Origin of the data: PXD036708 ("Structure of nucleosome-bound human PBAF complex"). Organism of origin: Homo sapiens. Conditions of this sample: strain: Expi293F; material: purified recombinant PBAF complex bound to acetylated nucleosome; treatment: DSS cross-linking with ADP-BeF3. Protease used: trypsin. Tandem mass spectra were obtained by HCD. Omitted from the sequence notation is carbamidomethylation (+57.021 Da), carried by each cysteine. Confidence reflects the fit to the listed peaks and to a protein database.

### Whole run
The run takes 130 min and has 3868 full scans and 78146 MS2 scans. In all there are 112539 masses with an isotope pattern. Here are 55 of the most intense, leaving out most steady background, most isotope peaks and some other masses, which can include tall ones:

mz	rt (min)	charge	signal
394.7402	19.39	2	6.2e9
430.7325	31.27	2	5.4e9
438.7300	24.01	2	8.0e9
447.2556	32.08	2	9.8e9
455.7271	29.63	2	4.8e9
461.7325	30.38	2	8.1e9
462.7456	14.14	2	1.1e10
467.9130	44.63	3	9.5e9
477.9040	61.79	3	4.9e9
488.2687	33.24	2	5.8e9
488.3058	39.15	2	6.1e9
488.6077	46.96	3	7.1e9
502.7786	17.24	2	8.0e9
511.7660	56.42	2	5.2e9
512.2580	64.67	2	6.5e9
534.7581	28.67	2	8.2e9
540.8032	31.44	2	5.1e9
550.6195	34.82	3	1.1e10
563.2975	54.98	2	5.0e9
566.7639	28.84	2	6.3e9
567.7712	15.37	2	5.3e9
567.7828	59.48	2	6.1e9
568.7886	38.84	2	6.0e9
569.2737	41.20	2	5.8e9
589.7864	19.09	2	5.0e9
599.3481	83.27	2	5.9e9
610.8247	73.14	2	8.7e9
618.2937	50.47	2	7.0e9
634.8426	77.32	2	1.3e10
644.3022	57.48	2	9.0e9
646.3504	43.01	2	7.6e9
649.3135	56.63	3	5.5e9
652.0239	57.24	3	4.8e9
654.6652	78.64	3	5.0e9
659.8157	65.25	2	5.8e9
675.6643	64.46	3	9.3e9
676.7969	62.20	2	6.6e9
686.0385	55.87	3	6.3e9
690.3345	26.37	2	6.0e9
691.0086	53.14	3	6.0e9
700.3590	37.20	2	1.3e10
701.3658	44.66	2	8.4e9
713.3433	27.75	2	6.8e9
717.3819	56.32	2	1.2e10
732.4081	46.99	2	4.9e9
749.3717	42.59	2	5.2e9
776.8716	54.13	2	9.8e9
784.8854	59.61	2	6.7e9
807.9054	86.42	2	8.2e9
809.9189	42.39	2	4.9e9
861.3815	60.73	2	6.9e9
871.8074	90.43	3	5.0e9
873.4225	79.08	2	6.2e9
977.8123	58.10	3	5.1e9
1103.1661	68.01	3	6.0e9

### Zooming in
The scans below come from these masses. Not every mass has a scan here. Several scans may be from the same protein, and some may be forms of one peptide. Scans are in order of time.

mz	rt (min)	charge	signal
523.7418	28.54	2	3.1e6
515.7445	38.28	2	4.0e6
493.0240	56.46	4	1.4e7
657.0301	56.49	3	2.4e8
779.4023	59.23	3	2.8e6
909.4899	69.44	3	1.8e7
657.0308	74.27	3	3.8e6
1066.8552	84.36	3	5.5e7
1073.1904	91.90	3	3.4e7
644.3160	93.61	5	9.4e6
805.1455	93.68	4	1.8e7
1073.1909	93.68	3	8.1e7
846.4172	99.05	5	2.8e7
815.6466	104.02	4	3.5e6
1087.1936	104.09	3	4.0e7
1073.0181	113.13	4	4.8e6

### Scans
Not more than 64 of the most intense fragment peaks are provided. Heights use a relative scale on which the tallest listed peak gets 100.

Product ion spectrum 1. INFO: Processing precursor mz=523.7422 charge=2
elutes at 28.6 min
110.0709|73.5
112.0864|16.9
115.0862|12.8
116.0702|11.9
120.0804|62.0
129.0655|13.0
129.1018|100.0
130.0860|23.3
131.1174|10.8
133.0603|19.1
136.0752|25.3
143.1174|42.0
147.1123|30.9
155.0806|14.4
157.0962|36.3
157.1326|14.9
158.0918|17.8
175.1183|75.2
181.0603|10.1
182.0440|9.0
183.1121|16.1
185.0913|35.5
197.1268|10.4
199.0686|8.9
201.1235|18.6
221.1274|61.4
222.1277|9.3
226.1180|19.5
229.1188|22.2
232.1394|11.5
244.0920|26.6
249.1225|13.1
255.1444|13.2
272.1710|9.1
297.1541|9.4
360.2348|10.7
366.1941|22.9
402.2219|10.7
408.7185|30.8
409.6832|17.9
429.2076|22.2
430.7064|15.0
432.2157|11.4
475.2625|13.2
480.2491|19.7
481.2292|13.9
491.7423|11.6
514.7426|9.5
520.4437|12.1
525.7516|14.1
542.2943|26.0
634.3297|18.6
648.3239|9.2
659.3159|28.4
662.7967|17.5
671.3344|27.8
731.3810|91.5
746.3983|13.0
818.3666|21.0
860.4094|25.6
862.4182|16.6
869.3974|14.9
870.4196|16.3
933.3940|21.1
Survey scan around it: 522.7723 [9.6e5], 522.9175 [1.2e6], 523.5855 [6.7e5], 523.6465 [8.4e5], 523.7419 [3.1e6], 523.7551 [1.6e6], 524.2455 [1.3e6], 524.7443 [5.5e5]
Explained peaks: 129.10 = y1-H2O, 147.11 = y1, 671.33 = y6, 542.29 = y5, 130.09 = y1-NH3, 429.21 = y4, 229.12 = b2, 933.39 = y8, 818.37 = y7, 201.12 = a2, 409.68 = y7++, 869.40 = y8-CH4SO, 491.74 = prec-CH4SO++, 514.74 = prec-H2O++
Peptide call: LDM(ox)EID(-h2o)GQK (likely, 75%); alternatively another sequence or form (long shot, 25%)

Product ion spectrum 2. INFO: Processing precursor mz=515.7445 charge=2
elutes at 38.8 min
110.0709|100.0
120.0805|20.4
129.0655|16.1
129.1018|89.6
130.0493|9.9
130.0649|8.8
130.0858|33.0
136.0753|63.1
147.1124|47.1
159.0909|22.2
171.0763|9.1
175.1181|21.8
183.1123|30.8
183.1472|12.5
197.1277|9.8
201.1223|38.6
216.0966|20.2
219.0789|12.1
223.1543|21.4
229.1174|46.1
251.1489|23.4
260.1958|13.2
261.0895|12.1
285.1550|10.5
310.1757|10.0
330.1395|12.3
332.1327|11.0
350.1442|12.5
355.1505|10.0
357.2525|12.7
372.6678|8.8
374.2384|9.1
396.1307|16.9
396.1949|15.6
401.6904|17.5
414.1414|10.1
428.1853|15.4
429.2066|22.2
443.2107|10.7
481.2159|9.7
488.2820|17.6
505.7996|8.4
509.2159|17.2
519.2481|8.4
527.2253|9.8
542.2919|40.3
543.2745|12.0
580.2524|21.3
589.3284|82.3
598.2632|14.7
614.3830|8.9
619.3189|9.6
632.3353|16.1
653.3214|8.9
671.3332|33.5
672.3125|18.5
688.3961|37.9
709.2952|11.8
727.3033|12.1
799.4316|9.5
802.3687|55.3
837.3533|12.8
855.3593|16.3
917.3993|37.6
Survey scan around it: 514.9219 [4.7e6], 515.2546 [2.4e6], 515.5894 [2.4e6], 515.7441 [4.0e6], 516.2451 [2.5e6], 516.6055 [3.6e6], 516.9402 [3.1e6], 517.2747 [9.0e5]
Explained peaks: 129.10 = y1-H2O, 802.37 = y7, 147.11 = y1, 229.12 = b2, 542.29 = y5, 201.12 = a2, 917.40 = y8, 671.33 = y6, 130.09 = y1-NH3, 429.21 = y4, 401.69 = y7++, 653.32 = y6-H2O
Peptide call: LDMEID(-h2o)GQK (very likely, 85%); alternatively another sequence or form (long shot, 15%)

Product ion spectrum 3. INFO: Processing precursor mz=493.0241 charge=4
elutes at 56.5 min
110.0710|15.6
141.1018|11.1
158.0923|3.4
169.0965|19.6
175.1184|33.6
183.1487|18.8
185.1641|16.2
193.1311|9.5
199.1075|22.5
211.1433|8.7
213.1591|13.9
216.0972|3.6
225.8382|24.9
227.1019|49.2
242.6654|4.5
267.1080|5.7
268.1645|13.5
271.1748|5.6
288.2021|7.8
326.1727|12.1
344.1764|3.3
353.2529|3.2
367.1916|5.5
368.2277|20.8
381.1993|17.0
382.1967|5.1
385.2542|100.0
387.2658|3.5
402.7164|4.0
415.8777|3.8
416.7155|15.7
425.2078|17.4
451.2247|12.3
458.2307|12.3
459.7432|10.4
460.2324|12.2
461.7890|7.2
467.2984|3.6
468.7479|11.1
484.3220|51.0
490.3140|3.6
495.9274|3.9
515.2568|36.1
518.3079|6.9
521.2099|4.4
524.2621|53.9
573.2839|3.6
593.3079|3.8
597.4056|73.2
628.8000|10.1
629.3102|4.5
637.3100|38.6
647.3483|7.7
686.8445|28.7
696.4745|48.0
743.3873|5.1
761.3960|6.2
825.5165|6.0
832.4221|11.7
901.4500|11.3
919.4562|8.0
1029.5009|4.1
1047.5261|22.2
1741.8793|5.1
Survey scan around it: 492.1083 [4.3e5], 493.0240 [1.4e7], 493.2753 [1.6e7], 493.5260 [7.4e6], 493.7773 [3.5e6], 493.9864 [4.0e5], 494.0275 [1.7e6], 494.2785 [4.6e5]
Explained peaks: 385.25 = y3, 597.41 = y5, 524.26 = b10++, 484.32 = y4, 227.10 = PE internal, 696.47 = y6, 637.31 = b12++, 515.26 = b10-H2O++, 175.12 = y1, 686.84 = b13++, 199.11 = PE-CO internal, 1047.53 = b10, 368.23 = y3-NH3, 169.10 = b2, 183.15 = PI-CO internal, 381.20 = b7++, 185.16 = VI-CO internal, 416.72 = b8++, 110.07 = H immonium, 213.16 = VI internal, 268.16 = b3, 451.22 = b9-H2O++, 460.23 = b9++, 326.17 = PEV internal, 832.42 = b8, 901.45 = b9-H2O, 141.10 = a2, 628.80 = b12-NH3++, 193.13 = y3++, 211.14 = PI internal, 919.46 = b9, 288.20 = y2, 647.35 = b6, 461.79 = y8++, 518.31 = b5, 761.40 = b7, 825.52 = y7, 267.11 = HE internal, 271.17 = y2-NH3, 743.39 = b14++, 242.67 = y4++, 1029.50 = b10-H2O, 216.10 = SQ internal, 467.30 = y4-NH3, 490.31 = a5, 158.09 = y1-NH3
Peptide call: PAVIHENASQPEVLVPIR (near certain, 99%)

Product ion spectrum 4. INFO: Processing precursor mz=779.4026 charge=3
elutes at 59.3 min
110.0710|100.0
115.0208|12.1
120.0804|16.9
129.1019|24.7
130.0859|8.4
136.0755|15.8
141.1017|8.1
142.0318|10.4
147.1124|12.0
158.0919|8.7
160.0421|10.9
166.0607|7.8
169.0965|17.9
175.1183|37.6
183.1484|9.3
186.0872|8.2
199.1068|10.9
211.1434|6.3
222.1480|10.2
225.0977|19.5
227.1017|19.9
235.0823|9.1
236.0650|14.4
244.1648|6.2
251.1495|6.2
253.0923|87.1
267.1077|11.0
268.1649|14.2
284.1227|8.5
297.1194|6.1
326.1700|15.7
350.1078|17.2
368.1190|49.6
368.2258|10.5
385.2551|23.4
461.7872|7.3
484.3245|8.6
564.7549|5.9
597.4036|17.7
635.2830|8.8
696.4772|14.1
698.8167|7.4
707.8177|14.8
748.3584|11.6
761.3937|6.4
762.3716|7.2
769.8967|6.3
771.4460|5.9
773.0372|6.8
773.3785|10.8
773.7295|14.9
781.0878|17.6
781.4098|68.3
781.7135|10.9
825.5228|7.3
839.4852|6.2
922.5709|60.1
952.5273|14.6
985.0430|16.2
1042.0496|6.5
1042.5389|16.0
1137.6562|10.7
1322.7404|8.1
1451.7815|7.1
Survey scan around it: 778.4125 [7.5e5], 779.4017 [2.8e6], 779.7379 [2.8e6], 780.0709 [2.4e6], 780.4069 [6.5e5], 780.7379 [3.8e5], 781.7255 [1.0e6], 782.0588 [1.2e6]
Against scan 3, this peptide measures about 367.12 Da heavier. Shared peaks include that scan's y1, y3, y4, y5, y6, y7 and y8++. Moved by the same mass, divided by the ion's charge: that scan's b3 to 635.28 (b6 here), b7++ to 564.75 (b10++ here), b10++ to 707.82 (b13++ here).
Explained peaks: 110.07 = H immonium, 253.09 = b2, 922.57 = y8, 368.12 = b3, 175.12 = y1, 385.26 = y3, 227.10 = PE internal, 225.10 = a2, 169.10 = PA internal, 597.40 = y5, 350.11 = b3-H2O, 985.04 = y18++, 326.17 = PEV internal, 773.73 = prec-NH3+++, 707.82 = b13++, 268.16 = PAV internal, 696.48 = y6, 748.36 = b7, 267.11 = HE internal, 199.11 = PE-CO internal, 1137.66 = y10, 368.23 = y3-NH3, 183.15 = PI-CO internal, 235.08 = b2-H2O, 635.28 = b6, 158.09 = y1-NH3, 484.32 = y4, 284.12 = DPA internal, 186.09 = NA internal, 141.10 = PA-CO internal, 1322.74 = y12, 698.82 = b13-H2O++, 825.52 = y7, 461.79 = y8++, 1451.78 = y13, 211.14 = PI internal, 251.15 = IH internal, 564.75 = b10++
Peptide call: DHDPAVIHENASQPEVLVPIR (near certain, 99%)

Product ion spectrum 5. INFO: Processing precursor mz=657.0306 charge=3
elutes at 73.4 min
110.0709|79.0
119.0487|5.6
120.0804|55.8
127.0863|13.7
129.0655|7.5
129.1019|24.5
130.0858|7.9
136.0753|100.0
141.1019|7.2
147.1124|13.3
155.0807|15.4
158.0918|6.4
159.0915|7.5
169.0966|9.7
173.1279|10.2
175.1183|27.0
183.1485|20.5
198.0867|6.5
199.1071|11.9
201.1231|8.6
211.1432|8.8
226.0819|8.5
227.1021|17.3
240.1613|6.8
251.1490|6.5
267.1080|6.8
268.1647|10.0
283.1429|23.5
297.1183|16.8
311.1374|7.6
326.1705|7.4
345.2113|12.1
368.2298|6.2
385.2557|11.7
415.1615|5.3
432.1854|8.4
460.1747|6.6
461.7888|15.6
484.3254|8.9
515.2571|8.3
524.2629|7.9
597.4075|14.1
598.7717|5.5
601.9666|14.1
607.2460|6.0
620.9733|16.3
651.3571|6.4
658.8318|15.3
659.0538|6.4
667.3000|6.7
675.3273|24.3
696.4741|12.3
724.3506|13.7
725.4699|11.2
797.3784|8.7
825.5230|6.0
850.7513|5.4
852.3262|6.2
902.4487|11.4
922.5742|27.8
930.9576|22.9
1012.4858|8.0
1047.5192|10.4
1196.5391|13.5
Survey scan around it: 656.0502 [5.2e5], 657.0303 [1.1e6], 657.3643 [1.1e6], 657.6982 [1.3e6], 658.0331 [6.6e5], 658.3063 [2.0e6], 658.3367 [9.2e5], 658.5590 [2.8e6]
The same neutral mass as scan 3, in a different charge state, but 17 min later. Shared peaks include scan 3's b10++, y1, y3, y4, y5, y6, y7 and y8++.
Explained peaks: 110.07 = H immonium, 922.57 = y8, 175.12 = y1, 461.79 = y8++, 597.41 = y5, 696.47 = y6, 385.26 = y3, 1047.52 = b10, 268.16 = b3, 169.10 = b2, 484.33 = y4, 515.26 = b10-H2O++, 524.26 = b10++, 326.17 = PEV internal, 141.10 = a2, 651.36 = prec-NH3+++, 158.09 = y1-NH3, 368.23 = y3-NH3, 825.52 = y7
Peptide call: PAVIHENASQPEVLVPIR (near certain, 99%)

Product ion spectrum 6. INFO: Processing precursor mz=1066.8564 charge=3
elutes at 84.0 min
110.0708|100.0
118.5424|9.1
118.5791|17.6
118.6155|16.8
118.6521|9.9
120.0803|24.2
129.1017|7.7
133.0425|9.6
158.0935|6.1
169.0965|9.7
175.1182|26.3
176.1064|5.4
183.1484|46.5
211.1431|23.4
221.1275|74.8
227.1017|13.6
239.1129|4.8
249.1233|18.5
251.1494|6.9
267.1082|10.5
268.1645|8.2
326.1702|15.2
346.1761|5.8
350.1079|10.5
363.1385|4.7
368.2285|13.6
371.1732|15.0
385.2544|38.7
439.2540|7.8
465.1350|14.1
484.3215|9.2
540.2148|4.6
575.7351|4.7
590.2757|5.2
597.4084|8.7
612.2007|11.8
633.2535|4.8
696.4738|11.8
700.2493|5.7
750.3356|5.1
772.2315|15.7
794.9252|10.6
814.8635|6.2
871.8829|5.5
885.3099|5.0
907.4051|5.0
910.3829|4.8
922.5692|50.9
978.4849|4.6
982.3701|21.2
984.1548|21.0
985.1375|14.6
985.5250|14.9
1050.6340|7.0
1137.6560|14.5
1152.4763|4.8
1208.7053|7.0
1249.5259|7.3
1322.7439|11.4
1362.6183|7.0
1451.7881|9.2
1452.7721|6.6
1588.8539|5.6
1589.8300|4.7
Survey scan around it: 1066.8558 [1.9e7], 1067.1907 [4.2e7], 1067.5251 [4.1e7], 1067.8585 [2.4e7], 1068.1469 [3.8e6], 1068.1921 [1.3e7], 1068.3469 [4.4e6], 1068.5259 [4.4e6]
Explained peaks: 110.07 = H immonium, 221.13 = a2, 922.57 = y8, 183.15 = PL-CO internal, 385.25 = y3, 175.12 = y1, 120.08 = F immonium, 211.14 = PL internal, 984.15 = y26+++, 249.12 = b2, 326.17 = PEV internal, 371.17 = PLC internal, 1137.66 = y10, 465.14 = DDHD(-h2o) internal, 227.10 = PE internal, 368.23 = y3-NH3, 696.47 = y6, 1322.74 = y12, 794.93 = y14++, 267.11 = HE internal, 350.11 = DHD(-h2o) internal, 169.10 = PA internal, 133.04 = C(cam) immonium, 484.32 = y4, 1451.79 = y13, 597.41 = y5, 268.16 = PAV internal, 439.25 = PEVL internal, 1050.63 = y9, 1208.71 = y11, 251.15 = IH internal, 158.09 = y1-NH3, 346.18 = b3, 1588.85 = y14, 239.11 = HE-CO internal
Peptide call: TFPLCFDDHD(-h2o)PAVIHENASQPEVLVPIR (long shot, 30%); alternatively TFPLCFD(-h2o)DHDPAVIHENASQPEVLVPIR (long shot, 30%); alternatively TFPLCFDD(-h2o)HDPAVIHENASQPEVLVPIR (long shot, 30%); alternatively another sequence or form (long shot, 10%)

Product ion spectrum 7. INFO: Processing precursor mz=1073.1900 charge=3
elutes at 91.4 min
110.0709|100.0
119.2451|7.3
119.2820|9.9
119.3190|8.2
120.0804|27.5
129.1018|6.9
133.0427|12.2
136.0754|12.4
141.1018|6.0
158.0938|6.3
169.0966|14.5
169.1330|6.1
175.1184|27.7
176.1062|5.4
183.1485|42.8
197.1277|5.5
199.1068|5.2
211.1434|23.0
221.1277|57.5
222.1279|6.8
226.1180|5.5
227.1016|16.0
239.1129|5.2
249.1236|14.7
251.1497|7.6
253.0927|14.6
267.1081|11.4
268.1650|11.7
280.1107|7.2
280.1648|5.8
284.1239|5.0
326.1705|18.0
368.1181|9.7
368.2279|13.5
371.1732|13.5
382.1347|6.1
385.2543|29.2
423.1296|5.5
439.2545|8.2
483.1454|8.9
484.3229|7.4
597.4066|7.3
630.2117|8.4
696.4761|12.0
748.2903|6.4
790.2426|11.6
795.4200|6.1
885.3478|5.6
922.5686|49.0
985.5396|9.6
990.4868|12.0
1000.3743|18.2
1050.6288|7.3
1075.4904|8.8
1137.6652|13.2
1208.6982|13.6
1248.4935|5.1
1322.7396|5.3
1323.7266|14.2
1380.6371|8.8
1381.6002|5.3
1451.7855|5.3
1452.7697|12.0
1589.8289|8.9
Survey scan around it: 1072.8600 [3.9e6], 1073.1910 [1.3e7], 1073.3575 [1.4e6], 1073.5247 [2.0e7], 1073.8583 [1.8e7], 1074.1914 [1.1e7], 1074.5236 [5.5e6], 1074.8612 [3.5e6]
Against scan 4, this peptide measures about 881.36 Da heavier. Shared peaks include scan 4's y1, y3, y4, y5, y6, y8 and y10.
Explained peaks: 110.07 = H immonium, 221.13 = a2, 922.57 = y8, 183.15 = PL-CO internal, 385.25 = y3, 175.12 = y1, 120.08 = F immonium, 211.14 = PL internal, 326.17 = PEV internal, 227.10 = PE internal, 249.12 = b2, 253.09 = DH internal, 169.10 = PA internal, 1323.73 = y12, 1208.70 = y11, 371.17 = PLC internal, 368.23 = y3-NH3, 1137.67 = y10, 133.04 = C(cam) immonium, 696.48 = y6, 1452.77 = y13, 990.49 = y26+++, 268.17 = PAV internal, 267.11 = HE internal, 368.12 = DDH internal, 985.54 = y18++, 483.15 = DDHD internal, 1589.83 = y14, 439.25 = PEVL internal, 251.15 = IH internal, 484.32 = y4, 1050.63 = y9, 597.41 = y5, 158.09 = y1-NH3, 169.13 = VP-CO internal, 795.42 = y14++, 382.13 = HEN(deam) internal, 141.10 = PA-CO internal, 226.12 = QP internal, 197.13 = VP internal, 423.13 = CFD internal, 199.11 = PE-CO internal, 239.11 = HE-CO internal, 1248.49 = b10, 284.12 = DPA internal
Peptide call: TFPLCFDDHDPAVIHEN(deam)ASQPEVLVPIR (near certain, 98%)

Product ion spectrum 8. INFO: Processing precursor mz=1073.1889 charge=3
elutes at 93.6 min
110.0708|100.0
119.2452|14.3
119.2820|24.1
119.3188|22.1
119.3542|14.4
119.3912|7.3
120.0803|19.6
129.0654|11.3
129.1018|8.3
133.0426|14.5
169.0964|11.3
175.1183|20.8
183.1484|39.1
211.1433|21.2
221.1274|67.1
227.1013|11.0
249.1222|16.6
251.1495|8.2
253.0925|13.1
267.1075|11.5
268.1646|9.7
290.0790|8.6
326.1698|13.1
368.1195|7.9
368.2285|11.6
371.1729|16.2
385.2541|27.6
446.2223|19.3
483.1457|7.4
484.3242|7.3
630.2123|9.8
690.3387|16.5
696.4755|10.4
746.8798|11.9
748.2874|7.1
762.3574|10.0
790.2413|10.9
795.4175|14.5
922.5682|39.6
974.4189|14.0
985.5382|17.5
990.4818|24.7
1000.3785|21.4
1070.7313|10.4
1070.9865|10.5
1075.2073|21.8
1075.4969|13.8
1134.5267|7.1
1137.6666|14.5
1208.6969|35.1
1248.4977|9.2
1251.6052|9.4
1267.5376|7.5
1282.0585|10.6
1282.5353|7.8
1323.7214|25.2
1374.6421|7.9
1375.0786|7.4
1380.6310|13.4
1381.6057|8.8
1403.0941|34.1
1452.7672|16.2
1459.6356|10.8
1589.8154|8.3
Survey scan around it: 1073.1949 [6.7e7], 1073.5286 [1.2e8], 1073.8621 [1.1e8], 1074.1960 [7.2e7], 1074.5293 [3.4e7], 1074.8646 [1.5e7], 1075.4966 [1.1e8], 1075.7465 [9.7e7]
The same precursor as scan 7, but 2 min later. Shared peaks include that scan's y10, y11, y12, y13, y14, y14++, y18++ and y26+++.
Explained peaks: 110.07 = H immonium, 221.13 = a2, 922.57 = y8, 183.15 = PL-CO internal, 1208.70 = y11, 385.25 = y3, 1323.72 = y12, 990.48 = y26+++, 211.14 = PL internal, 175.12 = y1, 120.08 = F immonium, 985.54 = y18++, 249.12 = b2, 1452.77 = y13, 371.17 = PLC internal, 133.04 = C(cam) immonium, 795.42 = y14++, 1137.67 = y10, 253.09 = DH internal, 326.17 = PEV internal, 368.23 = y3-NH3, 267.11 = HE internal, 169.10 = PA internal, 227.10 = PE internal, 696.48 = y6, 268.16 = PAV internal, 1248.50 = b10, 1589.82 = y14, 251.15 = IH internal, 368.12 = DDH internal, 483.15 = DDHD internal, 484.32 = y4
Peptide call: TFPLCFDDHDPAVIHEN(deam)ASQPEVLVPIR (very likely, 90%)

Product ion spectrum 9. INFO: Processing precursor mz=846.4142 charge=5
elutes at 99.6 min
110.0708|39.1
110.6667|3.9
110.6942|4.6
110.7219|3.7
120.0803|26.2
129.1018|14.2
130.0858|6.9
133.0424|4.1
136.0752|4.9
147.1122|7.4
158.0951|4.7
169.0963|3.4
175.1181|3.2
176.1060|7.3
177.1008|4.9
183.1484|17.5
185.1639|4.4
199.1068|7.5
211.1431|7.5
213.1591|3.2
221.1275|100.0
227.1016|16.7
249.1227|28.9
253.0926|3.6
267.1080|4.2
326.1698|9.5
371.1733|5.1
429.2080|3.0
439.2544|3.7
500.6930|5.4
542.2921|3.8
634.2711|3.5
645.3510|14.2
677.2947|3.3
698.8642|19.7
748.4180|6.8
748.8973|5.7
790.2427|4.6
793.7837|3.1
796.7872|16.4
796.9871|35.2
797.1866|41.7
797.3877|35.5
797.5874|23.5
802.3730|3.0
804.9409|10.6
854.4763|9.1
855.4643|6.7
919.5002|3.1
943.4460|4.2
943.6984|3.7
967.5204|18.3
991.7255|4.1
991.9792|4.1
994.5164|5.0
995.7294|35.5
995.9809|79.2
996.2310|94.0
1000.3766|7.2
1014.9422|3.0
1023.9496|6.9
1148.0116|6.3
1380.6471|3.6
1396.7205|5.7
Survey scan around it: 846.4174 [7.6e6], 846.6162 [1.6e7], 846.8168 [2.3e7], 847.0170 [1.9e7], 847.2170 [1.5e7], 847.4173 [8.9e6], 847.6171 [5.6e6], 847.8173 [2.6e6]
Explained peaks: 221.13 = a2, 797.19 = y35^5 2nd isotope, 110.07 = H immonium, 797.39 = y35^5 3rd isotope, 796.99 = y35^5 isotope, 249.12 = b2, 120.08 = F immonium, 698.86 = y12++, 967.52 = y17++, 796.79 = y35^5, 645.35 = y17+++, 129.10 = y1-H2O, 804.94 = y14++, 326.17 = PEV internal, 854.48 = y15++, 147.11 = y1, 130.09 = y1-NH3, 1148.01 = b20++, 1396.72 = y12, 371.17 = PLC internal, 133.04 = C(cam) immonium, 542.29 = y5, 439.25 = PEVL internal, 802.37 = y7, 429.21 = y4
Peptide call: TFPLCFDDHDPAVIHENASQPEVLVPIRLDMEID(-h2o)GQK (long shot, 35%); alternatively another sequence or form (likely, 65%)

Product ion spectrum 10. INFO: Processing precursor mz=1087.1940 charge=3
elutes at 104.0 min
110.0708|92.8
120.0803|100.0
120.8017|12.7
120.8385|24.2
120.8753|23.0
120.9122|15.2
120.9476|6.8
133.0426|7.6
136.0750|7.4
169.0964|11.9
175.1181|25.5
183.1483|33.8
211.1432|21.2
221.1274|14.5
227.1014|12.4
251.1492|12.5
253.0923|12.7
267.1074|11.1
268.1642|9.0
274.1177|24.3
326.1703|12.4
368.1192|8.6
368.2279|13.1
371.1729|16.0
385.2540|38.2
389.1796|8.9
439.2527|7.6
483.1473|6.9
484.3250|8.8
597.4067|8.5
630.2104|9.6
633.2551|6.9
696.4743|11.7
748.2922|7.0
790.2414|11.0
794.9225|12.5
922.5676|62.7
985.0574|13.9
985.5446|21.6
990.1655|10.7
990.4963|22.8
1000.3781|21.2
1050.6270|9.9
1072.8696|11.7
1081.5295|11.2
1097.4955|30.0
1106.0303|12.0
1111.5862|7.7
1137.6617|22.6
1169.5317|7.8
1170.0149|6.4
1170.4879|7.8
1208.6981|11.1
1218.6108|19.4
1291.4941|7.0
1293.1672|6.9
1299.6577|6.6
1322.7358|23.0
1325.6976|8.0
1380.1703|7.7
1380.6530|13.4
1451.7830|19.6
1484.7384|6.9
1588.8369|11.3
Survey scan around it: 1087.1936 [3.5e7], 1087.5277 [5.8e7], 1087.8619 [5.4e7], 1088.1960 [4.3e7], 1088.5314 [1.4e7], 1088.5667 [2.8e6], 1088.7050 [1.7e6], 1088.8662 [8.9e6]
Compared with scan 7, the neutral mass is about 42.01 Da heavier. Recurring here: that scan's y3, y4, y5, y6, y8, y9, y10 and y11.
Explained peaks: 120.08 = F immonium, 110.07 = H immonium, 922.57 = y8, 385.25 = y3, 183.15 = PL-CO internal, 175.12 = y1, 274.12 = b2-H2O, 1322.74 = y12, 1137.66 = y10, 211.14 = PL internal, 1451.78 = y13, 371.17 = b3-H2O, 368.23 = y3-NH3, 253.09 = DH internal, 251.15 = IH internal, 794.92 = y14++, 326.17 = PEV internal, 227.10 = PE internal, 169.10 = PA internal, 696.47 = y6, 1588.84 = y14, 1081.53 = prec-NH3+++, 267.11 = HE internal, 1208.70 = y11, 1050.63 = y9, 268.16 = PAV internal, 389.18 = b3, 484.33 = y4, 368.12 = DDH internal, 597.41 = y5, 133.04 = C(cam) immonium, 439.25 = PEVL internal, 1291.49 = b10, 748.29 = PLCFDD internal, 483.15 = DDHD internal, 1484.74 = y26++, 1299.66 = y23++
Peptide call: (carb)-TFPLCFDDHDPAVIHENASQPEVLVPIR (very likely, 90%)

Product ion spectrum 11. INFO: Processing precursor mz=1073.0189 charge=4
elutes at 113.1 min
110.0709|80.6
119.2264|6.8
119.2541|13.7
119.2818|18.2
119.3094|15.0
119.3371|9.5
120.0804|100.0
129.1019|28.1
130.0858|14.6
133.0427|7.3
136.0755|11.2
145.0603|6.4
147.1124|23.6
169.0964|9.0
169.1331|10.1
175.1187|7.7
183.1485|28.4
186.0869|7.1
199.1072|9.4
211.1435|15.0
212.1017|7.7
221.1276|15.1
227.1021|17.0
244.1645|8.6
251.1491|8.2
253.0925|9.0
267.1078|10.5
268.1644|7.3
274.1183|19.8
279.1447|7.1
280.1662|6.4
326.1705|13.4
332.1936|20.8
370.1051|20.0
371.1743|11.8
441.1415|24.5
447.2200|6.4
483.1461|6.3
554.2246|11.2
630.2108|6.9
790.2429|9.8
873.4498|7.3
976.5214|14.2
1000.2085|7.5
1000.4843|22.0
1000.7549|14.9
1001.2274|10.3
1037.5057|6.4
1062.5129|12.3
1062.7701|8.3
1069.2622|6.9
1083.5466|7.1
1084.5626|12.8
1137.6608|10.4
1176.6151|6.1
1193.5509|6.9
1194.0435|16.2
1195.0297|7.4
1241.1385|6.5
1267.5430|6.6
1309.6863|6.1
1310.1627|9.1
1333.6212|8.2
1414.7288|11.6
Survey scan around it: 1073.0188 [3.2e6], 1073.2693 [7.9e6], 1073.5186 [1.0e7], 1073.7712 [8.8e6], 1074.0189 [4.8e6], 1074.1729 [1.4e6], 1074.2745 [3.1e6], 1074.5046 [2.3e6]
Explained peaks: 120.08 = F immonium, 110.07 = H immonium, 129.10 = y1-H2O, 147.11 = y1, 332.19 = y3, 274.12 = b2-H2O, 130.09 = y1-NH3, 976.52 = y17++, 326.17 = PEV internal, 371.17 = b3-H2O, 1414.73 = y12, 1000.21 = y27+++, 133.04 = C(cam) immonium, 873.45 = y23+++, 268.16 = PAV internal, 1241.14 = y22++, 447.22 = y4, 145.06 = b1, 483.15 = DDHD internal, 1309.69 = y23++, 1176.62 = y21++
Peptide call: (carb)-TFPLCFDDHDPAVIHENASQPEVLVPIRLDMEIDGQK (long shot, 35%); alternatively another sequence or form (likely, 65%)

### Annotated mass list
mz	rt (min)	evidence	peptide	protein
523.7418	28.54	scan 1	LDM(ox)EID(-h2o)GQK (uncertain)	SMARCB1, if the peptide is right
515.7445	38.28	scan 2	LDMEID(-h2o)GQK	SMARCB1
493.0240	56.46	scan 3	PAVIHENASQPEVLVPIR	SMARCB1
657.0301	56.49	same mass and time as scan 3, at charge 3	PAVIHENASQPEVLVPIR	SMARCB1
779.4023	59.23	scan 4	DHDPAVIHENASQPEVLVPIR	SMARCB1
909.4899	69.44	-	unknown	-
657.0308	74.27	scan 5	PAVIHENASQPEVLVPIR	SMARCB1
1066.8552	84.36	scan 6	TFPLCFDDHD(-h2o)PAVIHENASQPEVLVPIR (site uncertain)	SMARCB1
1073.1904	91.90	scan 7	TFPLCFDDHDPAVIHEN(deam)ASQPEVLVPIR	SMARCB1
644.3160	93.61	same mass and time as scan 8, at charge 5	TFPLCFDDHDPAVIHEN(deam)ASQPEVLVPIR	SMARCB1
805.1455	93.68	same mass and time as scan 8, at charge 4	TFPLCFDDHDPAVIHEN(deam)ASQPEVLVPIR	SMARCB1
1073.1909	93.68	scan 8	TFPLCFDDHDPAVIHEN(deam)ASQPEVLVPIR	SMARCB1
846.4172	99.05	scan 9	TFPLCFDDHDPAVIHENASQPEVLVPIRLDMEID(-h2o)GQK (only a guess)	SMARCB1, if the peptide is right
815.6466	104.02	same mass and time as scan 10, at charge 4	(carb)-TFPLCFDDHDPAVIHENASQPEVLVPIR	SMARCB1
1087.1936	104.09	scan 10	(carb)-TFPLCFDDHDPAVIHENASQPEVLVPIR	SMARCB1
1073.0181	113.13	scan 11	(carb)-TFPLCFDDHDPAVIHENASQPEVLVPIRLDMEIDGQK (only a guess)	SMARCB1, if the peptide is right

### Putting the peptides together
- Scans 2, 3, 4, 5, 6, 7, 8 and 10: 4 peptides of SWI/SNF-related matrix-associated actin-dependent regulator of chromatin subfamily B member 1 (SMARCB1, Q12824). These scans cover residues 163-199 of its 385 residues. Scans 1, 9 and 11 may belong here too.